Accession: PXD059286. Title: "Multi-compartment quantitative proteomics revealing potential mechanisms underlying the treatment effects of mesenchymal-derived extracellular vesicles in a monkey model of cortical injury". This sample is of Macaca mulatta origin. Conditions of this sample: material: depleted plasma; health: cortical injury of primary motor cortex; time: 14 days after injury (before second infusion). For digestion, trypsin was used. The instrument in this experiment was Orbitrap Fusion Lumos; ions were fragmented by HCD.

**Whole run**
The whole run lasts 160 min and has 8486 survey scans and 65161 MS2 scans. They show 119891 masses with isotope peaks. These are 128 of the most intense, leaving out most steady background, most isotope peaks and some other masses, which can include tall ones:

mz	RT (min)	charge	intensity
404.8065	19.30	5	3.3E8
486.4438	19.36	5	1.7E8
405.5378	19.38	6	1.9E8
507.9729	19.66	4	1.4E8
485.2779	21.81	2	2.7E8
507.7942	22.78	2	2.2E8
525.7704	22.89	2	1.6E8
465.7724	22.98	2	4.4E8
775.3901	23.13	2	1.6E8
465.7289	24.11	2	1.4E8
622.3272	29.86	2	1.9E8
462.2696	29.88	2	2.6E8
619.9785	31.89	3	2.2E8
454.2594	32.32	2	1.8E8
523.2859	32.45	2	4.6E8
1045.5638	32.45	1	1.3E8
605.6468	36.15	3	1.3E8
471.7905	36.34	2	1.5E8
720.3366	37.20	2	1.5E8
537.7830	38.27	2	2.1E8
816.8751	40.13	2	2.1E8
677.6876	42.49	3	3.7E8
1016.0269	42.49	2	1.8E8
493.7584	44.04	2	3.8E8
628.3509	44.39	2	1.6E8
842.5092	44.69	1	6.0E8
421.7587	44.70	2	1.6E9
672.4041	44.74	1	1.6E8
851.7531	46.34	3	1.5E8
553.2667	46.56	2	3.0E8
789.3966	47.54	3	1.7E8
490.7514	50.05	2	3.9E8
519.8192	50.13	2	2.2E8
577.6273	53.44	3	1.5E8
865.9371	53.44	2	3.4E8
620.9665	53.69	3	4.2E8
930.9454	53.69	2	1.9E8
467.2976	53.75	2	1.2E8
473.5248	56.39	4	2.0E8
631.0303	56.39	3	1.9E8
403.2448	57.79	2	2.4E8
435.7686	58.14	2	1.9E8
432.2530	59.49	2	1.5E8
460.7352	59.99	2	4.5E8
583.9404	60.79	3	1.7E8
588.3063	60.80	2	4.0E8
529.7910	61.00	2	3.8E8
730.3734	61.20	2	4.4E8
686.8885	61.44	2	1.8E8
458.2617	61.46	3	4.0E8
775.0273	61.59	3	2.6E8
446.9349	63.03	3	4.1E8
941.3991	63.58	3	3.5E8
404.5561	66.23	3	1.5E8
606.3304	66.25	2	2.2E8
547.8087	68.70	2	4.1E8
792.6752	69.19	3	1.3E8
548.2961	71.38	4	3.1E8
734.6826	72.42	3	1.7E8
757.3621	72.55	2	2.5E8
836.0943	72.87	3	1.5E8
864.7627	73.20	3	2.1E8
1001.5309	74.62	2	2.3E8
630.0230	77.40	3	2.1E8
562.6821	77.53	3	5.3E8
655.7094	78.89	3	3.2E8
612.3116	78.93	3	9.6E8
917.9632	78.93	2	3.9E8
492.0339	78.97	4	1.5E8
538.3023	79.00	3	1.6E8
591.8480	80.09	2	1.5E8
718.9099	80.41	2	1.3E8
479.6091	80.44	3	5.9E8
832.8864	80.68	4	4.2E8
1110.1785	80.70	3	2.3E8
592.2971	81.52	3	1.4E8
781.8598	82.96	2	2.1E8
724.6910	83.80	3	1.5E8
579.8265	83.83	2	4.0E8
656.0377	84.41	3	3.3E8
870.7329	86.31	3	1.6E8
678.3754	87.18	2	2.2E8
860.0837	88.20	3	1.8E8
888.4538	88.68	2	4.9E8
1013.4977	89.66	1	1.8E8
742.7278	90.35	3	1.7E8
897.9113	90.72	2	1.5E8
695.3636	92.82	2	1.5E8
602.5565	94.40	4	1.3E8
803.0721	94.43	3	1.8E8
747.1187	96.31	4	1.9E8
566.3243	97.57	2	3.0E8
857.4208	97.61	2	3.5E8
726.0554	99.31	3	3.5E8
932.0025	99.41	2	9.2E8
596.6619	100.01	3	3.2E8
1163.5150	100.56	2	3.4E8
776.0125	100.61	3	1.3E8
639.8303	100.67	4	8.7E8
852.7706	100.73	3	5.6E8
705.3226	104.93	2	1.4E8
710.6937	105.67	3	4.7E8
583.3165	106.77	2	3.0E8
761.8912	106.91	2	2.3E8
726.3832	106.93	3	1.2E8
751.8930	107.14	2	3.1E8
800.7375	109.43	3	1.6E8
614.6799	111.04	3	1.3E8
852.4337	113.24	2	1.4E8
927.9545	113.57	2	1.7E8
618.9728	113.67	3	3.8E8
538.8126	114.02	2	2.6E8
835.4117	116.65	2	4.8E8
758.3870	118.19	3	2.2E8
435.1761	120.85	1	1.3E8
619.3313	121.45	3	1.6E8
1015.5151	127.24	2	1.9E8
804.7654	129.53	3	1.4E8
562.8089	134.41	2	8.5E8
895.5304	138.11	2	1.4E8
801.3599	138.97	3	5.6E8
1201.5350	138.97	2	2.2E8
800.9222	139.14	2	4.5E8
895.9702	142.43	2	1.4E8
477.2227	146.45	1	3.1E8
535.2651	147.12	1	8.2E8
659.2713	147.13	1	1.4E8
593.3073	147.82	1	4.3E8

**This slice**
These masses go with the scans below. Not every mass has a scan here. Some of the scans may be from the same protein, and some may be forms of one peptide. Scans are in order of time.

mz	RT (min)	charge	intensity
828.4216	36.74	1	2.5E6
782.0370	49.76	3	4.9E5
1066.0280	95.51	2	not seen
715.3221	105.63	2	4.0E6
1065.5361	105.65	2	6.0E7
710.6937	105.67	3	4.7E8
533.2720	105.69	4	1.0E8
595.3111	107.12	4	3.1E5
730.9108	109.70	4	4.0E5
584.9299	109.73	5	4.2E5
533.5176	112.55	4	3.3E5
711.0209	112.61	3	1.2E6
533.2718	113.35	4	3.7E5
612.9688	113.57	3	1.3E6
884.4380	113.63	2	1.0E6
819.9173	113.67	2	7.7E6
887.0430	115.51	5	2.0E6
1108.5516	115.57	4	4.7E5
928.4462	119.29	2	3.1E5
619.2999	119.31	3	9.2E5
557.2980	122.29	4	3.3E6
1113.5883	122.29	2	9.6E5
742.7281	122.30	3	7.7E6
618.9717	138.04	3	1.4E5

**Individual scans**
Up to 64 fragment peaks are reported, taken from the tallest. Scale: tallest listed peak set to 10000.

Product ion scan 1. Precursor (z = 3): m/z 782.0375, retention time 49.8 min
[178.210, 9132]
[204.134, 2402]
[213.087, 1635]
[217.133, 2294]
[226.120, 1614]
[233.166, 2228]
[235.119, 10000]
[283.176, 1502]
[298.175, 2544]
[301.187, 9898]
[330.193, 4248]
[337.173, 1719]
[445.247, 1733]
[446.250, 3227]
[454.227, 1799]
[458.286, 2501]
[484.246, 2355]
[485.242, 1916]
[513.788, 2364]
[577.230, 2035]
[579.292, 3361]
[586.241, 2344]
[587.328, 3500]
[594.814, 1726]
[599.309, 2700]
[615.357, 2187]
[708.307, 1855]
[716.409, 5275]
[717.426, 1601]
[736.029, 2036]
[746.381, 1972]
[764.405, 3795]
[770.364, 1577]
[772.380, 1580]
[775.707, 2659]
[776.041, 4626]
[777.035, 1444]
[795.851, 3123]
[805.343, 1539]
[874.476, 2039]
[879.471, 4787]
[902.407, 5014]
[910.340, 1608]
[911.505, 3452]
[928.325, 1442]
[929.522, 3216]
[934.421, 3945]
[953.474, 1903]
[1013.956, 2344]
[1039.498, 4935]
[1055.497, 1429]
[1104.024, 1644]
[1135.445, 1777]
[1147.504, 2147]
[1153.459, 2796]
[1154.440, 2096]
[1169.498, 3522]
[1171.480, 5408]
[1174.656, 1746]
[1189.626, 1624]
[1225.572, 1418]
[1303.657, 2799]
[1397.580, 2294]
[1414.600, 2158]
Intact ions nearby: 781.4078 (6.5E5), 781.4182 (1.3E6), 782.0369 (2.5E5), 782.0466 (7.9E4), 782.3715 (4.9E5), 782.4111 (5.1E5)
Annotated peaks:
y2 +GK: 204.13
y3 +P: 301.19
y11: 1171.48
y11 2+: 586.24
y13 2+ +PF: 708.31
y19 2+: 1055.50
y20 2+ +P: 1104.02
b2 +HP: 235.12
b8: 929.52
b9 2+ +P: 513.79
b10 2+ +F: 587.33
y3-H2O: 283.18
y9-H2O: 928.33
y11-H2O: 1153.46
y11-NH3: 1154.44
y11-H2O 2+: 577.23
y13-H2O: 1397.58
b3-H2O: 330.19
b4-H2O: 458.29
b8-H2O: 911.51
b18-NH3 2+: 1013.96
prec-H2O 3+: 776.04
internal-PDIQ: 454.23
Hits:
1. HPLKPDIQPFPQSASESC(cam)PGK plus an aluminium ion in place of three protons (+23.958 Da), site not determined	0.40

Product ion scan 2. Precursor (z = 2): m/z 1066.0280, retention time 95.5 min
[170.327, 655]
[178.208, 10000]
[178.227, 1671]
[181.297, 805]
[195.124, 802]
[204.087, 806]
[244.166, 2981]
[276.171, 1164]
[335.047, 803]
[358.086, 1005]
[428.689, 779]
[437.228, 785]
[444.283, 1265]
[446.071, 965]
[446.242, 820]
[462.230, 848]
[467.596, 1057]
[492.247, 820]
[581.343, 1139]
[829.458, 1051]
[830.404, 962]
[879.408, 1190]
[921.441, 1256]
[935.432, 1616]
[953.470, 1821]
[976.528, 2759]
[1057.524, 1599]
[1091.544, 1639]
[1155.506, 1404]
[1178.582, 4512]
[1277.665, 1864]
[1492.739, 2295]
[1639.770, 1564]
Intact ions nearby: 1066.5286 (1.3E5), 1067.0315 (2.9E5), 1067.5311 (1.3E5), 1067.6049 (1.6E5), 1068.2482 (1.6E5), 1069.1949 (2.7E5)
Annotated peaks:
y2 +PK: 244.17
y4 +SL: 444.28
y5 +H: 581.34
y7 +FT: 829.46
y8 +F: 976.53
y9 +N(deam): 1091.54
y10 +S: 1178.58
y11 +V: 1277.67
y13 +SQ: 1492.74
b2 +FK: 276.17
b4 +SE: 492.25
b8: 953.47
prec-NH3 2+: 1057.52
Hits:
1. FKSEFSQVSN(deam)FFTHSLPK	0.98

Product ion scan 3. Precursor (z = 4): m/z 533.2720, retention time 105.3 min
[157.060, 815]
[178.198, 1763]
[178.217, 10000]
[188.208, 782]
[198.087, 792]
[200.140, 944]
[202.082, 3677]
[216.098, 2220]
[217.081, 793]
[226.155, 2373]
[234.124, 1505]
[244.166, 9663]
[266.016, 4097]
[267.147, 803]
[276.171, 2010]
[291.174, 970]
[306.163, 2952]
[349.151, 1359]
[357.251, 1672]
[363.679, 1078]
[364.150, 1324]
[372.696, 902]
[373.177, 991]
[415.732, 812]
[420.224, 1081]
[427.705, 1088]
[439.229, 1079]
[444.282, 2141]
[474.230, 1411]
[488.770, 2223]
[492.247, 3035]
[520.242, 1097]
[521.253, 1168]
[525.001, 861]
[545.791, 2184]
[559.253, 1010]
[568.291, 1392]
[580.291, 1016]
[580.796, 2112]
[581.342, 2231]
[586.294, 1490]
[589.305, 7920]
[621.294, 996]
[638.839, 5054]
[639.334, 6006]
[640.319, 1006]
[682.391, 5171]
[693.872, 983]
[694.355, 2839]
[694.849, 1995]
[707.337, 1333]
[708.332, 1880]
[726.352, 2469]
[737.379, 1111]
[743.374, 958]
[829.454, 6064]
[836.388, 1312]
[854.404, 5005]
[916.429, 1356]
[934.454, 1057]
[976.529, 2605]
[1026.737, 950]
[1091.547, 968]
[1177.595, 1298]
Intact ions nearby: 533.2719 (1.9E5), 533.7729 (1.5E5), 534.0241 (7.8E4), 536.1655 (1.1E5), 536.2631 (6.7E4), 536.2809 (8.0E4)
Compared with scan 2, this peptide measures about 0.98 Da lighter. Recurring here: that scan's b2, b4, y2, y4, y5, y7 and y8. Shifted by that mass: that scan's y10 to 1177.60.
Annotated peaks:
y2 +PK: 244.17
y3 +L: 357.25
y4 +S: 444.28
y5 +H: 581.34
y5 2+: 291.17
y6 +T: 682.39
y7 +F: 829.45
y8 +F: 976.53
y8 2+: 488.77
y9 2+ +N: 545.79
y10 +S: 1177.60
y10 2+: 589.31
y11 2+ +V: 638.84
b2 +FK: 276.17
b4 +SE: 492.25
b6 +FS: 726.35
b6 2+: 363.68
b7 +Q: 854.40
b7 2+: 427.71
y2-H2O: 226.16
y10-H2O 2+: 580.29
y10-NH3 2+: 580.80
y12-H2O 2+: 693.87
y12-NH3 2+: 694.36
y13-H2O 2+: 737.38
b4-H2O: 474.23
b6-H2O: 708.33
b7-H2O: 836.39
internal-SQ-H2O: 198.09
internal-SN: 202.08
internal-SQ: 216.10
internal-SE: 217.08
internal-SNF: 349.15
internal-SEF: 364.15
internal-THSL: 439.23
Hits:
1. FKSEFSQVSNFFTHSLPK	0.99

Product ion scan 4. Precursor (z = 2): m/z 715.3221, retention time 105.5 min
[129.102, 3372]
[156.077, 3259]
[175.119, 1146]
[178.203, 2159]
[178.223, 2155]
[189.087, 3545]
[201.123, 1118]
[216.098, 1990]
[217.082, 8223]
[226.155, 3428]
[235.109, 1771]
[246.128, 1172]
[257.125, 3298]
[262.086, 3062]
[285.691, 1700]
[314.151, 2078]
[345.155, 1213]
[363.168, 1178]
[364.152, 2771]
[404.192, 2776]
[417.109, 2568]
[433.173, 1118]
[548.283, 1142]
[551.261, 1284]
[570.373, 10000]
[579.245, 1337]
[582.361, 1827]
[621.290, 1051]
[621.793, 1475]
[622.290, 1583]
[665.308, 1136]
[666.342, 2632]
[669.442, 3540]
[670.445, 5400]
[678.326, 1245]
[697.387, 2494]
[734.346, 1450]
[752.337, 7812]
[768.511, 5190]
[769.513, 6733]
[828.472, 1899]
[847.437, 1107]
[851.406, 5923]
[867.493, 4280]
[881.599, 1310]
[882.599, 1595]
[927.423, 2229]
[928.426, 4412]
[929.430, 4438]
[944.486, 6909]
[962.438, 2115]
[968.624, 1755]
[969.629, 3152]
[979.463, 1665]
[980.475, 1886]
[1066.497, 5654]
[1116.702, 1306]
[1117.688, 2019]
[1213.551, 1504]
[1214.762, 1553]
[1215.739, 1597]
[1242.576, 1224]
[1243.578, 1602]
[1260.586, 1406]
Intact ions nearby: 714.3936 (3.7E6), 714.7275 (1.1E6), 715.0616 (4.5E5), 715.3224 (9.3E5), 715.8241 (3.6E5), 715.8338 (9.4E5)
Annotated peaks:
y1 +H: 156.08
y2 +T: 257.13
y3 +F: 404.19
y4 +F: 551.26
y5 +N: 665.31
y6 +S: 752.34
y7 +V: 851.41
y8 +Q: 979.46
y9 +S: 1066.50
b2 +SE: 217.08
b3 +F: 364.15
b5 +SQ: 579.25
y8-NH3: 962.44
b4-H2O: 433.17
a2: 189.09
internal-FSQ-H2O: 345.16
internal-FSQ: 363.17
Hits:
1. SEFSQVSNFFTH	0.99

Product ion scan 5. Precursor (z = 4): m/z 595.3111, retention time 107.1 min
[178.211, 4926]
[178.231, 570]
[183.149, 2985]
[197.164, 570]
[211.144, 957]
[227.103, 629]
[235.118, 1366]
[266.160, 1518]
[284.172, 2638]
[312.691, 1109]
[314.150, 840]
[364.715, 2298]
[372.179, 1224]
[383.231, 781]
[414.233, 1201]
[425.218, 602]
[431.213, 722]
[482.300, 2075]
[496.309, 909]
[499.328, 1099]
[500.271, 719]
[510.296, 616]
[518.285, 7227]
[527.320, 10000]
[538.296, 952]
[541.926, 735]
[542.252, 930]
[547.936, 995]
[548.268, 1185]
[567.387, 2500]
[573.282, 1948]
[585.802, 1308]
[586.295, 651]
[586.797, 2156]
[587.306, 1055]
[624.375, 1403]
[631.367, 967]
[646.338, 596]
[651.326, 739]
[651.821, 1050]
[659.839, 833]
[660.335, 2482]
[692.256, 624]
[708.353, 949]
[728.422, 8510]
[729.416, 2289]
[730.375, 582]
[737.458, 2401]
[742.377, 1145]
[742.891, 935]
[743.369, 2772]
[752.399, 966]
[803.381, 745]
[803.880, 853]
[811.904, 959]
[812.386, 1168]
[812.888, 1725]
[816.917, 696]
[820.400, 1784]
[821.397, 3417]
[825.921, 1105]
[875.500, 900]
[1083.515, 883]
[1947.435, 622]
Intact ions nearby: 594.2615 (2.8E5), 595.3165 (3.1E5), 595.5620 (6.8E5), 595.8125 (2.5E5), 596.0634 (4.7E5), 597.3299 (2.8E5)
Annotated peaks:
y2 +HK: 284.17
y4 +PH: 518.29
y5 +L: 631.37
y6 +P: 728.42
y6 2+: 364.72
y7 +F: 875.50
y14 2+: 821.40
y14 3+: 547.94
b4: 414.23
b5 +L: 527.32
b6 +P: 624.38
b6 2+: 312.69
b7 +L: 737.46
b11 2+: 586.80
b12 2+ +F: 660.34
b15 2+ +PSF: 825.92
y2-H2O: 266.16
y4-H2O: 500.27
y14-H2O 2+: 812.39
y14-NH3 2+: 812.89
b5-NH3: 510.30
b12-H2O 2+: 651.33
b12-NH3 2+: 651.82
b14-H2O 2+: 743.37
b15-H2O 2+: 816.92
a5: 499.33
internal-LP-CO: 183.15
internal-LP: 211.14
internal-PH: 235.12
internal-PHH: 372.18
y14 3+ isotope: 548.27
Hits:
1. KGEVLPLPEANFPSFPLPHHK, carrying an aluminium ion in place of three protons (+23.958 Da) at an undetermined site	0.90

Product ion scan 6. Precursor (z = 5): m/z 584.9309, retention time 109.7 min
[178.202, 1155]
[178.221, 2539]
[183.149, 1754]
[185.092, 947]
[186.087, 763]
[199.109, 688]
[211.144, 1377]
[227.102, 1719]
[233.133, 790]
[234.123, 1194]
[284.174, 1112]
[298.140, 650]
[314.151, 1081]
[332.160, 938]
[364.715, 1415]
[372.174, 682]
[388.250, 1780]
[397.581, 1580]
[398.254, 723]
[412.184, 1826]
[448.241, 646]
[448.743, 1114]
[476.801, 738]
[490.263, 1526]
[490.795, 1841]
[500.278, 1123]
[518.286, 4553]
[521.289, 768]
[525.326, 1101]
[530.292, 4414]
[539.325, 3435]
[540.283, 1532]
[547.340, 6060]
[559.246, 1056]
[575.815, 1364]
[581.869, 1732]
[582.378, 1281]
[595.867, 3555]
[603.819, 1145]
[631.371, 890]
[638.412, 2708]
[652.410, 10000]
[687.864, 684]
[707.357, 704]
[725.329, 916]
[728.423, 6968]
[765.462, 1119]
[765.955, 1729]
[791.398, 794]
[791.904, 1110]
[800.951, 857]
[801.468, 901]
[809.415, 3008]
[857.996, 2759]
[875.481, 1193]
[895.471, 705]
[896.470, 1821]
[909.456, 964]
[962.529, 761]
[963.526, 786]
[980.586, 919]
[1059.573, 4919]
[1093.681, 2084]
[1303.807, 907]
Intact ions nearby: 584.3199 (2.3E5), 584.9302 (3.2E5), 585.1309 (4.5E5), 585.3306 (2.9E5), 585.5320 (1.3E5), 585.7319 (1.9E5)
Against scan 5, this peptide measures about 542.40 Da heavier. Recurring here: that scan's y2, y4, y5, y6, y6 2+ and y7. Moved by the same mass, divided by the ion's charge: that scan's b11 2+ to 858.00 (b16 2+ here).
Annotated peaks:
y2 +HK: 284.17
y4 +PH: 518.29
y5 +L: 631.37
y6 +P: 728.42
y6 2+: 364.72
y7 +F: 875.48
y8 +S: 962.53
y9 +P: 1059.57
y9 2+: 530.29
y10 2+ +F: 603.82
y14 2+: 809.42
b2 +LP: 211.14
b9: 980.59
b9 2+: 490.80
b10 +L: 1093.68
b10 2+: 547.34
b11 2+ +P: 595.87
b11 3+: 397.58
b12 +L: 1303.81
b12 2+: 652.41
b14 2+ +PE: 765.46
b16 2+ +AN: 858.00
y9-H2O 2+: 521.29
y12-NH3 2+: 687.86
a2: 183.15
internal-PS: 185.09
internal-AN: 186.09
internal-PE-CO: 199.11
internal-PE: 227.10
internal-PEA: 298.14
internal-FPS-H2O: 314.15
internal-FPS: 332.16
internal-PEAN: 412.18
y8 isotope: 963.53
Hits:
1. LPSLRKGEVLPLPEANFPSFPLPHHK	0.99

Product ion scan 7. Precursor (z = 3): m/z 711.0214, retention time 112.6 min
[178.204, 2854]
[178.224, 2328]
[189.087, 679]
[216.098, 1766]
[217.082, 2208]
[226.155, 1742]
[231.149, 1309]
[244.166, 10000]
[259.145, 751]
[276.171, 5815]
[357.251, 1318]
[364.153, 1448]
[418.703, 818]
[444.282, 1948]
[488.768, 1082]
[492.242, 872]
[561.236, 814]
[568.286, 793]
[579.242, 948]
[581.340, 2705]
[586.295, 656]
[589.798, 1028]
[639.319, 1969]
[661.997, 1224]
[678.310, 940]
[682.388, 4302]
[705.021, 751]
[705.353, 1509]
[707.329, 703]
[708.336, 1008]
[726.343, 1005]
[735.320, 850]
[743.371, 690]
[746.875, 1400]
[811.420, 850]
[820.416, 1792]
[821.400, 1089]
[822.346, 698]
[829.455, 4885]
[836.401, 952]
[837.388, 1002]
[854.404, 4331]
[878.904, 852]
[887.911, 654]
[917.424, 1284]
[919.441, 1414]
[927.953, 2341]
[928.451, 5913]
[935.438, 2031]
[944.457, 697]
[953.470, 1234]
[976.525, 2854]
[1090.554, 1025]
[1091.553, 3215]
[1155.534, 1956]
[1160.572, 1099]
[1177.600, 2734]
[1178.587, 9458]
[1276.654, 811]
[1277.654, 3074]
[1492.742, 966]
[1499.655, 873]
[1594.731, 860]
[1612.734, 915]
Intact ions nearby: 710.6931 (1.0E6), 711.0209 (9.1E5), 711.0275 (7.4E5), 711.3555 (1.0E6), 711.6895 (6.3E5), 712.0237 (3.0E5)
Same neutral mass as scan 2, at another charge, but 17 min later. The peaks in common include that scan's y4, y5, y7, y8, y9, y10, y11 and y13.
Annotated peaks:
y2 +PK: 244.17
y3 +L: 357.25
y4 +S: 444.28
y5 +H: 581.34
y6 +T: 682.39
y7 +F: 829.46
y8 +F: 976.53
y8 2+: 488.77
y9 +N(deam): 1091.55
y10 +S: 1178.59
y10 2+: 589.80
y11 +V: 1277.65
y13 +SQ: 1492.74
y13 2+: 746.88
y14 2+ +F: 820.42
y16 2+ +SE: 928.45
y17 3+ +K: 662.00
b2 +FK: 276.17
b4 +SE: 492.24
b5 +F: 639.32
b6 +S: 726.34
b7 +Q: 854.40
b8 +V: 953.47
b10 +SN(deam): 1155.53
b15 2+: 887.91
b16 2+ +L: 944.46
y2-H2O: 226.16
y10-H2O: 1160.57
y16-H2O 2+: 919.44
b2-NH3: 259.15
b6-H2O: 708.34
b7-H2O: 836.40
b7-NH3: 837.39
b7-H2O 2+: 418.70
b15-H2O 2+: 878.90
b16-H2O 2+: 935.44
prec-H2O 3+: 705.02
prec-NH3 3+: 705.35
internal-SE-CO: 189.09
internal-SQ: 216.10
internal-SE: 217.08
internal-SEF: 364.15
Hits:
1. FKSEFSQVSN(deam)FFTHSLPK	0.99

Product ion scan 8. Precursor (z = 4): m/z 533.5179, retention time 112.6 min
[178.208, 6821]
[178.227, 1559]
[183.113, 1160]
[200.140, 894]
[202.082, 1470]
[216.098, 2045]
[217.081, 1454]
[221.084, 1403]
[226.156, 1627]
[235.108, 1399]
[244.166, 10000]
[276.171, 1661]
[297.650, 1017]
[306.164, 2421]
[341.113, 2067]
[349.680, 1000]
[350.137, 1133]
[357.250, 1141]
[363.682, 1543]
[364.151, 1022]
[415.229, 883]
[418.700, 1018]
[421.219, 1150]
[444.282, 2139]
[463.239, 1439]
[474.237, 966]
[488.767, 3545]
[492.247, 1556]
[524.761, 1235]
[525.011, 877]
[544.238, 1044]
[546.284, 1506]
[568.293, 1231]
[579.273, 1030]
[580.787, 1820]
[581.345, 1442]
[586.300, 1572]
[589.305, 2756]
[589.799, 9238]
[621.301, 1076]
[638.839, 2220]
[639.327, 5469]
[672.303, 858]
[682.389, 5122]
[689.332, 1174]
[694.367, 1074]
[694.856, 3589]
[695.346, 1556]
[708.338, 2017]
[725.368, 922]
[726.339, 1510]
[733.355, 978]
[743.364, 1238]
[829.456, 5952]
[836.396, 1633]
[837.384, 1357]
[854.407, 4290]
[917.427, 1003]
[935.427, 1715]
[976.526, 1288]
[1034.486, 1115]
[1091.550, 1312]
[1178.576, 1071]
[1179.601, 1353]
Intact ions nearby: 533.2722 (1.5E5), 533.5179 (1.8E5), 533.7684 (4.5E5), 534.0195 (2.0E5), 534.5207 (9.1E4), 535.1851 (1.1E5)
The same neutral mass as scan 7, in a different charge state and at about the same time. Shared peaks include that scan's y5, y6, y7, y8, y8 2+, y9, y10 and y10 2+.
Annotated peaks:
y2 +PK: 244.17
y3 +L: 357.25
y4 +S: 444.28
y5 +H: 581.35
y6 +T: 682.39
y7 +F: 829.46
y7 2+: 415.23
y8 +F: 976.53
y8 2+: 488.77
y9 +N(deam): 1091.55
y9 2+: 546.28
y10 +S: 1178.58
y10 2+: 589.80
y11 2+ +V: 639.33
b2 +FK: 276.17
b4 +SE: 492.25
b6 +FS: 726.34
b6 2+: 363.68
b7 +Q: 854.41
y2-H2O: 226.16
y10-H2O 2+: 580.79
y12-NH3 2+: 694.86
b4-H2O: 474.24
b5-H2O: 621.30
b6-H2O: 708.34
b7-H2O: 836.40
b7-NH3: 837.38
b7-H2O 2+: 418.70
internal-SQ: 216.10
internal-SE: 217.08
internal-FS: 235.11
internal-SN(deam)F: 350.14
internal-SEF: 364.15
Hits:
1. FKSEFSQVSN(deam)FFTHSLPK	0.99

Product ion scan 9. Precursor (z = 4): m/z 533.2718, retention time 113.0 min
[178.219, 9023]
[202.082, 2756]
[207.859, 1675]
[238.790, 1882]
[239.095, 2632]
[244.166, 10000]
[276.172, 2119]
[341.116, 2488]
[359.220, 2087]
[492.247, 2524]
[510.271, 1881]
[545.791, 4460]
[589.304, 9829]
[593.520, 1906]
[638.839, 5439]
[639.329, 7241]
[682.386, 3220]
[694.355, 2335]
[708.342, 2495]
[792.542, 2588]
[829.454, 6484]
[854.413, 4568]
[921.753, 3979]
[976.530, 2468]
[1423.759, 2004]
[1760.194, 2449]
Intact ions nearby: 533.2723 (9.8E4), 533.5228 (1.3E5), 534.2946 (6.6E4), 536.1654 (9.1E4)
Same precursor as scan 3, but 8 min later. Recurring here: that scan's b7, y2, y6, y7, y8, y9 2+, y10 2+ and y11 2+.
Annotated peaks:
y2 +PK: 244.17
y6: 682.39
y7 +F: 829.45
y8 +F: 976.53
y9 2+ +N: 545.79
y10 2+ +S: 589.30
y11 2+ +V: 638.84
b2 +FK: 276.17
b4 +SE: 492.25
b7 +FSQ: 854.41
y12-NH3 2+: 694.36
b6-H2O: 708.34
internal-SN: 202.08
Hits:
1. FKSEFSQVSNFFTHSLPK	0.99

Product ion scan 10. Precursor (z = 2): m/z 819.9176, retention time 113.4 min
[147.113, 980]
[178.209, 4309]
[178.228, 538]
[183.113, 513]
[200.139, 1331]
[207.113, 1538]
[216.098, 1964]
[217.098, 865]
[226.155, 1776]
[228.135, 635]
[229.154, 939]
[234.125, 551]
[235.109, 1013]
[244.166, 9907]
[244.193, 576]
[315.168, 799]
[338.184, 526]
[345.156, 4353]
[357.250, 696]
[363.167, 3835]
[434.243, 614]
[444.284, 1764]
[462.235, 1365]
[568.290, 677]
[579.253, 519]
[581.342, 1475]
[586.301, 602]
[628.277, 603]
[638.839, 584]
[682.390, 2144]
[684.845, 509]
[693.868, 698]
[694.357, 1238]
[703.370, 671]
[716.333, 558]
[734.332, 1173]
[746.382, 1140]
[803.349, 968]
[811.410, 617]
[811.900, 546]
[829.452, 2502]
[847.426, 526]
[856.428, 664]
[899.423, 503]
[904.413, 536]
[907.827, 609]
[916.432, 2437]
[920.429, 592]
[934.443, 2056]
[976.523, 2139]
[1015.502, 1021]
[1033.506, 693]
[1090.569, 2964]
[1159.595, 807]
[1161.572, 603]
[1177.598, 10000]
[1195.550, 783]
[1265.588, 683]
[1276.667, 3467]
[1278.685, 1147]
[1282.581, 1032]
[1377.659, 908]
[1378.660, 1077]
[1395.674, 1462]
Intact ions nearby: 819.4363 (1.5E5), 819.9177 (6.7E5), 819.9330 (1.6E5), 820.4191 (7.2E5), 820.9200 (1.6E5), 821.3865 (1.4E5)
Against scan 9, the neutral mass is about 491.24 Da lighter. Shared peaks include that scan's y2, y6, y7, y8 and y11 2+. Moved by the same mass: scan 9's b7 to 363.17 (b3 here).
Annotated peaks:
y1 +K: 147.11
y2 +P: 244.17
y3 +L: 357.25
y4 +S: 444.28
y5 +H: 581.34
y6 +T: 682.39
y7 +F: 829.45
y8 +F: 976.52
y9 +N: 1090.57
y10 +S: 1177.60
y11 +V: 1276.67
y11 2+: 638.84
y13 2+ +SQ: 746.38
b2 +FS: 235.11
b3 +Q: 363.17
b4 +V: 462.24
b10: 1195.55
b11 +S: 1282.58
b12 +L: 1395.67
y2-H2O: 226.16
y10-H2O: 1159.60
y12-H2O 2+: 693.87
y12-NH3 2+: 694.36
b2-H2O: 217.10
b3-H2O: 345.16
b12-H2O: 1377.66
b12-NH3: 1378.66
a2: 207.11
a4: 434.24
prec-NH3 2+: 811.41
internal-QV-CO: 200.14
internal-SQ: 216.10
internal-QV: 228.14
internal-SQV: 315.17
internal-HSL: 338.18
Hits:
1. FSQVSNFFTHSLPK	0.99

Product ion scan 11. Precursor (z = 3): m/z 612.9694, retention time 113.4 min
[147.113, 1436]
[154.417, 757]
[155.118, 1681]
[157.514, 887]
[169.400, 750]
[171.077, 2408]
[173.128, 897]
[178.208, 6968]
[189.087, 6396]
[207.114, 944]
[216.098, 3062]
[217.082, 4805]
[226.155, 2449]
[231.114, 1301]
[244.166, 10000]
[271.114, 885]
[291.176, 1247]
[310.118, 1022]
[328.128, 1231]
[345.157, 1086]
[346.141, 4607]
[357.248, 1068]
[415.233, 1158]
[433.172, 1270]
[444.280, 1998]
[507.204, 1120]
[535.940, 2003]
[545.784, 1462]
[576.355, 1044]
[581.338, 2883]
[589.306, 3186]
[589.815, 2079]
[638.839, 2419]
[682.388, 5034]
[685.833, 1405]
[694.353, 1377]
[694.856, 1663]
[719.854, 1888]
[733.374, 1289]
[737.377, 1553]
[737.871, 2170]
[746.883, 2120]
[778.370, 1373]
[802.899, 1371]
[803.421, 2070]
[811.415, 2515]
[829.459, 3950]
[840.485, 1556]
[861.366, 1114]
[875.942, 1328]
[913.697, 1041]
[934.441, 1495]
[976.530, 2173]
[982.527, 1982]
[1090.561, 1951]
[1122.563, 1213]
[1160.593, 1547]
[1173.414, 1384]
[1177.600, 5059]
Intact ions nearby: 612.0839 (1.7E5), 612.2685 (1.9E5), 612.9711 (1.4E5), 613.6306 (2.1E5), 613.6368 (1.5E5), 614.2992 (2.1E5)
Relative to scan 10, this peptide measures about 198.07 Da heavier. The peaks in common include scan 10's y4, y5, y6, y7, y8, y9, y10 and y11 2+. Shifted by that mass: that scan's b2 to 433.17 (b4 here).
Annotated peaks:
y1 +K: 147.11
y2 +P: 244.17
y3 +L: 357.25
y4 +S: 444.28
y5 +H: 581.34
y5 2+: 291.18
y6 +T: 682.39
y7 +F: 829.46
y7 2+: 415.23
y8 +F: 976.53
y9 +N: 1090.56
y9 2+: 545.78
y10 +S: 1177.60
y10 2+: 589.31
y11 2+ +V: 638.84
y13 2+ +S(-h2o)Q: 737.38
b2 +SE: 217.08
b4 +FS(-h2o): 433.17
b8: 861.37
y2-H2O: 226.16
y10-NH3: 1160.59
y12-NH3 2+: 694.35
b3-H2O: 346.14
a2: 189.09
internal-FS(-h2o)Q: 345.16
y12-NH3 2+ isotope: 694.86
Hits:
1. SEFS(-h2o)QVSNFFTHSLPK	0.85

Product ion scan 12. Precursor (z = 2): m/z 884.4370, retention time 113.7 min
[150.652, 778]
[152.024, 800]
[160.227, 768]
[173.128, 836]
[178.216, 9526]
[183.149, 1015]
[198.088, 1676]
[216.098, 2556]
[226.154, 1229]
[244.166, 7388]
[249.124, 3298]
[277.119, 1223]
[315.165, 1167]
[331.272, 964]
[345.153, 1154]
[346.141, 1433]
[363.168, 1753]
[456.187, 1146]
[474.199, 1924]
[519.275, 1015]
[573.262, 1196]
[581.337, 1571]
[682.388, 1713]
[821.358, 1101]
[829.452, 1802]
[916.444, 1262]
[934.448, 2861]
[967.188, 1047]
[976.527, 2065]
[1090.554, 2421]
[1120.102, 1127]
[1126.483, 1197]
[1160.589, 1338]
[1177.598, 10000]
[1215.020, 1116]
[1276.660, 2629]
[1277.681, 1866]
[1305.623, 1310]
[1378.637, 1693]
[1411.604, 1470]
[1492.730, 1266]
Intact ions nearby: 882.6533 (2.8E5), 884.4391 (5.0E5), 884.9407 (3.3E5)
Against scan 10, this peptide measures about 129.04 Da heavier. The peaks in common include scan 10's y2, y5, y6, y7, y8, y9, y10 and y11. Shifted by that mass: scan 10's b11 to 1411.60 (b12 here).
Annotated peaks:
y2 +PK: 244.17
y5 +HSL: 581.34
y6 +T: 682.39
y7 +F: 829.45
y8 +F: 976.53
y9 +N: 1090.55
y10 +S: 1177.60
y11 +V: 1276.66
b2 +EF: 277.12
b12: 1411.60
y2-H2O: 226.15
y10-NH3: 1160.59
b3-H2O: 346.14
b4-H2O: 474.20
b5-H2O: 573.26
a2: 249.12
internal-SQ-H2O: 198.09
internal-SQ: 216.10
internal-SQV: 315.17
Hits:
1. EFSQVSNFFTHSLPK	0.99

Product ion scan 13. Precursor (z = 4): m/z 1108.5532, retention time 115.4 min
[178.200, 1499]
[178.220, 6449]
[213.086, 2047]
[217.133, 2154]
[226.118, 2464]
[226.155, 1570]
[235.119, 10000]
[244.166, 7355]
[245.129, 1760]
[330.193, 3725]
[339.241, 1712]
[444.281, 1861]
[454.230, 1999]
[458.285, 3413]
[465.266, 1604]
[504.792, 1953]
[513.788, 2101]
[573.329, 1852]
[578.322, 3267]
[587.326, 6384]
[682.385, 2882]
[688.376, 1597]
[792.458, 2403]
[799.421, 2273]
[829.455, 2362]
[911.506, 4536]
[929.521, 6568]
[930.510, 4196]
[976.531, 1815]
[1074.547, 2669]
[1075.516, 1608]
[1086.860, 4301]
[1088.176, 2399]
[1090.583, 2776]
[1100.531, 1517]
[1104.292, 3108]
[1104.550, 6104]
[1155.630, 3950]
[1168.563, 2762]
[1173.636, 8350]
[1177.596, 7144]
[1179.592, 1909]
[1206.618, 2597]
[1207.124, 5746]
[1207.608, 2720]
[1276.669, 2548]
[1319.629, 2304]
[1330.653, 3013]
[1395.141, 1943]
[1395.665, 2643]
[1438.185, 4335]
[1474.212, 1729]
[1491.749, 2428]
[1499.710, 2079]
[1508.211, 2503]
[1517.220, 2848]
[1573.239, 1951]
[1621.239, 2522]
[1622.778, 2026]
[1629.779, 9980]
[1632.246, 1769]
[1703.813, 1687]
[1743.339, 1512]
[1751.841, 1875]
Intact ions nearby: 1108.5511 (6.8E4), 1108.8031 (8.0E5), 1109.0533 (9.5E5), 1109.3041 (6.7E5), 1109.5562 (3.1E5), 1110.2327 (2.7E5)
Relative to scan 3, this peptide measures about 2301.12 Da heavier. Shared peaks include that scan's y2, y4, y6, y7, y8 and y10.
Annotated peaks:
y2 +PK: 244.17
y4 +SL: 444.28
y6 +TH: 682.39
y7 +F: 829.46
y8 +F: 976.53
y10 +SN: 1177.60
y11 +V: 1276.67
y13 +SQ: 1491.75
y21 2+: 1206.62
y25 2+: 1438.19
y27 2+ +SA: 1517.22
y29 2+ +PQ: 1629.78
y29 3+: 1086.86
y31 2+ +PF: 1751.84
b2 +HP: 235.12
b6: 688.38
b8 +IQ: 929.52
b8 2+: 465.27
b9 2+ +P: 513.79
b10 +F: 1173.64
b10 2+: 587.33
y2-H2O: 226.16
y3-H2O: 339.24
y27-H2O 2+: 1508.21
y31-NH3 2+: 1743.34
b3-H2O: 330.19
b4-H2O: 458.29
b8-H2O: 911.51
b9-H2O 2+: 504.79
b10-H2O: 1155.63
b10-H2O 2+: 578.32
prec-NH3 4+: 1104.29
internal-PD: 213.09
internal-PF-CO: 217.13
internal-QP: 226.12
internal-PF: 245.13
internal-PDIQ: 454.23
prec-NH3 4+ isotope: 1104.55
y21 2+ isotope: 1207.12
Hits:
1. HPLKPDIQPFPQSASESC(cam)PGKFKSEFSQVSNFFTHSLPK	0.90

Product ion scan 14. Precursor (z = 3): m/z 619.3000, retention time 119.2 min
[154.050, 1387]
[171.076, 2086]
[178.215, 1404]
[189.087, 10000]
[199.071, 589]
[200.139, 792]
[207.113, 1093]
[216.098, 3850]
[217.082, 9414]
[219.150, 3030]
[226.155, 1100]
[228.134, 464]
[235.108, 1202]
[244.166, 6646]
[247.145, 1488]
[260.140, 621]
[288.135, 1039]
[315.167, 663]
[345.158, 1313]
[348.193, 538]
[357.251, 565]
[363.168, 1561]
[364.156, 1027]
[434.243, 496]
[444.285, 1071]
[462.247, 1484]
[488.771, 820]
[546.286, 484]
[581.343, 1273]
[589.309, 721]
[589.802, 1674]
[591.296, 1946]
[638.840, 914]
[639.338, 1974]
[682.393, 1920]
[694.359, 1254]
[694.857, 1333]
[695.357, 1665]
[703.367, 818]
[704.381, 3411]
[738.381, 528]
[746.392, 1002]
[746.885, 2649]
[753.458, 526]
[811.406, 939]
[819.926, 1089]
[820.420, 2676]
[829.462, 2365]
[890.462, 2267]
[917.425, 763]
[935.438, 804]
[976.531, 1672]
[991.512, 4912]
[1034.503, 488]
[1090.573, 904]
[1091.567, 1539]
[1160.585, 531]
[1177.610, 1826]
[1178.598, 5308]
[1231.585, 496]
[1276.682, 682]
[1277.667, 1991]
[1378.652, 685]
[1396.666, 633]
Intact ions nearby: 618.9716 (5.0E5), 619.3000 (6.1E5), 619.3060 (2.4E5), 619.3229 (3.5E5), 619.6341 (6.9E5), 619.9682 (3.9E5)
Compared with scan 2, this peptide measures about 275.16 Da lighter. The peaks in common include that scan's y2, y4, y5, y7, y8, y9, y10 and y11. Shifted by that mass: scan 2's b4 to 217.08 (b2 here).
Annotated peaks:
y2 +PK: 244.17
y3 +L: 357.25
y4 +S: 444.29
y5 +H: 581.34
y6 +T: 682.39
y7 +F: 829.46
y8 +F: 976.53
y8 2+: 488.77
y9 +N(deam): 1091.57
y9 2+: 546.29
y10 +S: 1178.60
y10 2+: 589.80
y11 +V: 1277.67
y11 2+: 639.34
y12 2+ +Q: 703.37
y13 2+ +S: 746.89
y14 2+ +F: 820.42
b2 +SE: 217.08
b3 +F: 364.16
y2-H2O: 226.16
y10-H2O: 1160.59
y12-H2O 2+: 694.36
y12-NH3 2+: 694.86
y13-NH3 2+: 738.38
y14-H2O 2+: 811.41
b2-H2O: 199.07
a2: 189.09
internal-FS-CO: 207.11
internal-SQ: 216.10
internal-QV: 228.13
internal-FS: 235.11
internal-SQV: 315.17
internal-FSQ-H2O: 345.16
internal-FSQ: 363.17
y12-NH3 2+ isotope: 695.36
Hits:
1. SEFSQVSN(deam)FFTHSLPK	0.99

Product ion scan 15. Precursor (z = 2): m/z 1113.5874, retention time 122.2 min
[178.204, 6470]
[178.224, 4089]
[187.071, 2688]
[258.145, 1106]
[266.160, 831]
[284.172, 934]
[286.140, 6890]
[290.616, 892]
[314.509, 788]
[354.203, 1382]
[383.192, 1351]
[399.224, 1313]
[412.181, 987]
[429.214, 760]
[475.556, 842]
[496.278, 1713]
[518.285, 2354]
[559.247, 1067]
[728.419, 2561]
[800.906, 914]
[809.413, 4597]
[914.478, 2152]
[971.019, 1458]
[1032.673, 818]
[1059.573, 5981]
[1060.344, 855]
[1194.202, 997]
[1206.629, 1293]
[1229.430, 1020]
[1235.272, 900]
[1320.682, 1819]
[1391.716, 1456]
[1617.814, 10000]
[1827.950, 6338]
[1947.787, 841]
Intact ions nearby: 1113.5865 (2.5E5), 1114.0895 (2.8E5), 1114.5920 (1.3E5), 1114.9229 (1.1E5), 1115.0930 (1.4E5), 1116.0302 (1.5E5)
Relative to scan 6, this peptide measures about 694.46 Da lighter. Recurring here: scan 6's y2, y4, y6, y9 and y14 2+. Moved by the same mass: that scan's b10 to 399.22 (b4 here).
Annotated peaks:
y2 +HK: 284.17
y4 +PH: 518.29
y6 +PL: 728.42
y9 +PSF: 1059.57
y10 +F: 1206.63
y11 +N: 1320.68
y12 +A: 1391.72
y14 +PE: 1617.81
y14 2+: 809.41
y16 +PL: 1827.95
y16 2+: 914.48
y17 2+ +L: 971.02
b2 +GE: 187.07
b3 +V: 286.14
b4 +L: 399.22
b5 +P: 496.28
y2-H2O: 266.16
y14-NH3 2+: 800.91
a3: 258.15
internal-PEAN: 412.18
internal-PSFP: 429.21
internal-PEANF: 559.25
Hits:
1. GEVLPLPEANFPSFPLPHHK	0.99

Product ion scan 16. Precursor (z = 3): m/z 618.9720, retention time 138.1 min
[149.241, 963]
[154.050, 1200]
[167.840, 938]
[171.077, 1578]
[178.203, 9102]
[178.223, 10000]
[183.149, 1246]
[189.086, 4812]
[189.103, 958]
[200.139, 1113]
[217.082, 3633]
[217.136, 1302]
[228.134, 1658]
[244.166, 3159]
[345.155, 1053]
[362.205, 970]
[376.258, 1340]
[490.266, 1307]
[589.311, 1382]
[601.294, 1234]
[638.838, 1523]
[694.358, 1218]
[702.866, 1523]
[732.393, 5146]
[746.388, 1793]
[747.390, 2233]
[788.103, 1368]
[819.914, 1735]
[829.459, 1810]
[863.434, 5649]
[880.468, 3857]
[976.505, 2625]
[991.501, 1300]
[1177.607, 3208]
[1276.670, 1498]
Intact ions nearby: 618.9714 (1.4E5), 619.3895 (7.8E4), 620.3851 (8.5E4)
Against scan 14, the neutral mass is about 0.98 Da lighter. Recurring here: that scan's b2, y2 and y7. Shifted by that mass, divided by the ion's charge: scan 14's y10 to 1177.61, y10 2+ to 589.31, y11 to 1276.67, y11 2+ to 638.84, y12 2+ to 702.87.
Annotated peaks:
y2 +PK: 244.17
y7: 829.46
y10 +SNF: 1177.61
y10 2+: 589.31
y11 +V: 1276.67
y11 2+: 638.84
y12 2+ +Q: 702.87
y13 2+ +S: 746.39
y14 2+ +F: 819.91
b2 +SE: 217.08
y12-NH3 2+: 694.36
a2: 189.09
Hits:
1. SEFSQVSNFFTHSLPK	0.90
Probably mixed in: FNKPFVFLMIEQNTK (3+), giving y3 362.21, y4 490.27, y6 732.39, y7 863.43, b7 880.47

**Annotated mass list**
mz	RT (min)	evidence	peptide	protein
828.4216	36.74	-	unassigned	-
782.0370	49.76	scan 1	HPLKPDIQPFPQSASESC(cam)PGK, carrying an aluminium ion in place of three protons (+23.958 Da) at an undetermined site (only a guess)	Histidine-rich glycoprotein (G7MJ28), if the peptide is right
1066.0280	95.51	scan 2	FKSEFSQVSN(deam)FFTHSLPK	Histidine-rich glycoprotein (G7MJ28)
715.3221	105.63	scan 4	SEFSQVSNFFTH	Histidine-rich glycoprotein (G7MJ28)
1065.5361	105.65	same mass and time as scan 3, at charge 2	FKSEFSQVSNFFTHSLPK	Histidine-rich glycoprotein (G7MJ28)
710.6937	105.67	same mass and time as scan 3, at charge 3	FKSEFSQVSNFFTHSLPK	Histidine-rich glycoprotein (G7MJ28)
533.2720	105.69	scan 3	FKSEFSQVSNFFTHSLPK	Histidine-rich glycoprotein (G7MJ28)
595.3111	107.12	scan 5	KGEVLPLPEANFPSFPLPHHK + an aluminium ion in place of three protons (+23.958 Da) (site open)	Histidine-rich glycoprotein (G7MJ28)
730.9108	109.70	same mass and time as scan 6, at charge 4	LPSLRKGEVLPLPEANFPSFPLPHHK	Histidine-rich glycoprotein (G7MJ28)
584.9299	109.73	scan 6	LPSLRKGEVLPLPEANFPSFPLPHHK	Histidine-rich glycoprotein (G7MJ28)
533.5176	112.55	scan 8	FKSEFSQVSN(deam)FFTHSLPK	Histidine-rich glycoprotein (G7MJ28)
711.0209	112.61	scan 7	FKSEFSQVSN(deam)FFTHSLPK	Histidine-rich glycoprotein (G7MJ28)
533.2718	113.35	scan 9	FKSEFSQVSNFFTHSLPK	Histidine-rich glycoprotein (G7MJ28)
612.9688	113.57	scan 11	SEFS(-h2o)QVSNFFTHSLPK	Histidine-rich glycoprotein (G7MJ28)
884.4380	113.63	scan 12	EFSQVSNFFTHSLPK	Histidine-rich glycoprotein (G7MJ28)
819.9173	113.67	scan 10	FSQVSNFFTHSLPK	Histidine-rich glycoprotein (G7MJ28)
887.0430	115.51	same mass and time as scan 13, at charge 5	HPLKPDIQPFPQSASESC(cam)PGKFKSEFSQVSNFFTHSLPK	Histidine-rich glycoprotein (G7MJ28)
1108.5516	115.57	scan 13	HPLKPDIQPFPQSASESC(cam)PGKFKSEFSQVSNFFTHSLPK	Histidine-rich glycoprotein (G7MJ28)
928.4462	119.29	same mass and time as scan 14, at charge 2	SEFSQVSN(deam)FFTHSLPK	Histidine-rich glycoprotein (G7MJ28)
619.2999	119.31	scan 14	SEFSQVSN(deam)FFTHSLPK	Histidine-rich glycoprotein (G7MJ28)
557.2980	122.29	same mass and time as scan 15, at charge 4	GEVLPLPEANFPSFPLPHHK	Histidine-rich glycoprotein (G7MJ28)
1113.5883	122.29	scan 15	GEVLPLPEANFPSFPLPHHK	Histidine-rich glycoprotein (G7MJ28)
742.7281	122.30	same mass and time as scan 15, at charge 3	GEVLPLPEANFPSFPLPHHK	Histidine-rich glycoprotein (G7MJ28)
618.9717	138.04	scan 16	SEFSQVSNFFTHSLPK	Histidine-rich glycoprotein (G7MJ28)

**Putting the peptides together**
- Scans 2, 3, 4, 5, 6, 7, 8, 9, 10, 11, 12, 13, 14, 15 and 16: 9 peptides of Histidine-rich glycoprotein (EGK_11809, G7MJ28). These scans cover residues 456-520 of its 520 residues. Scan 1 may belong here too.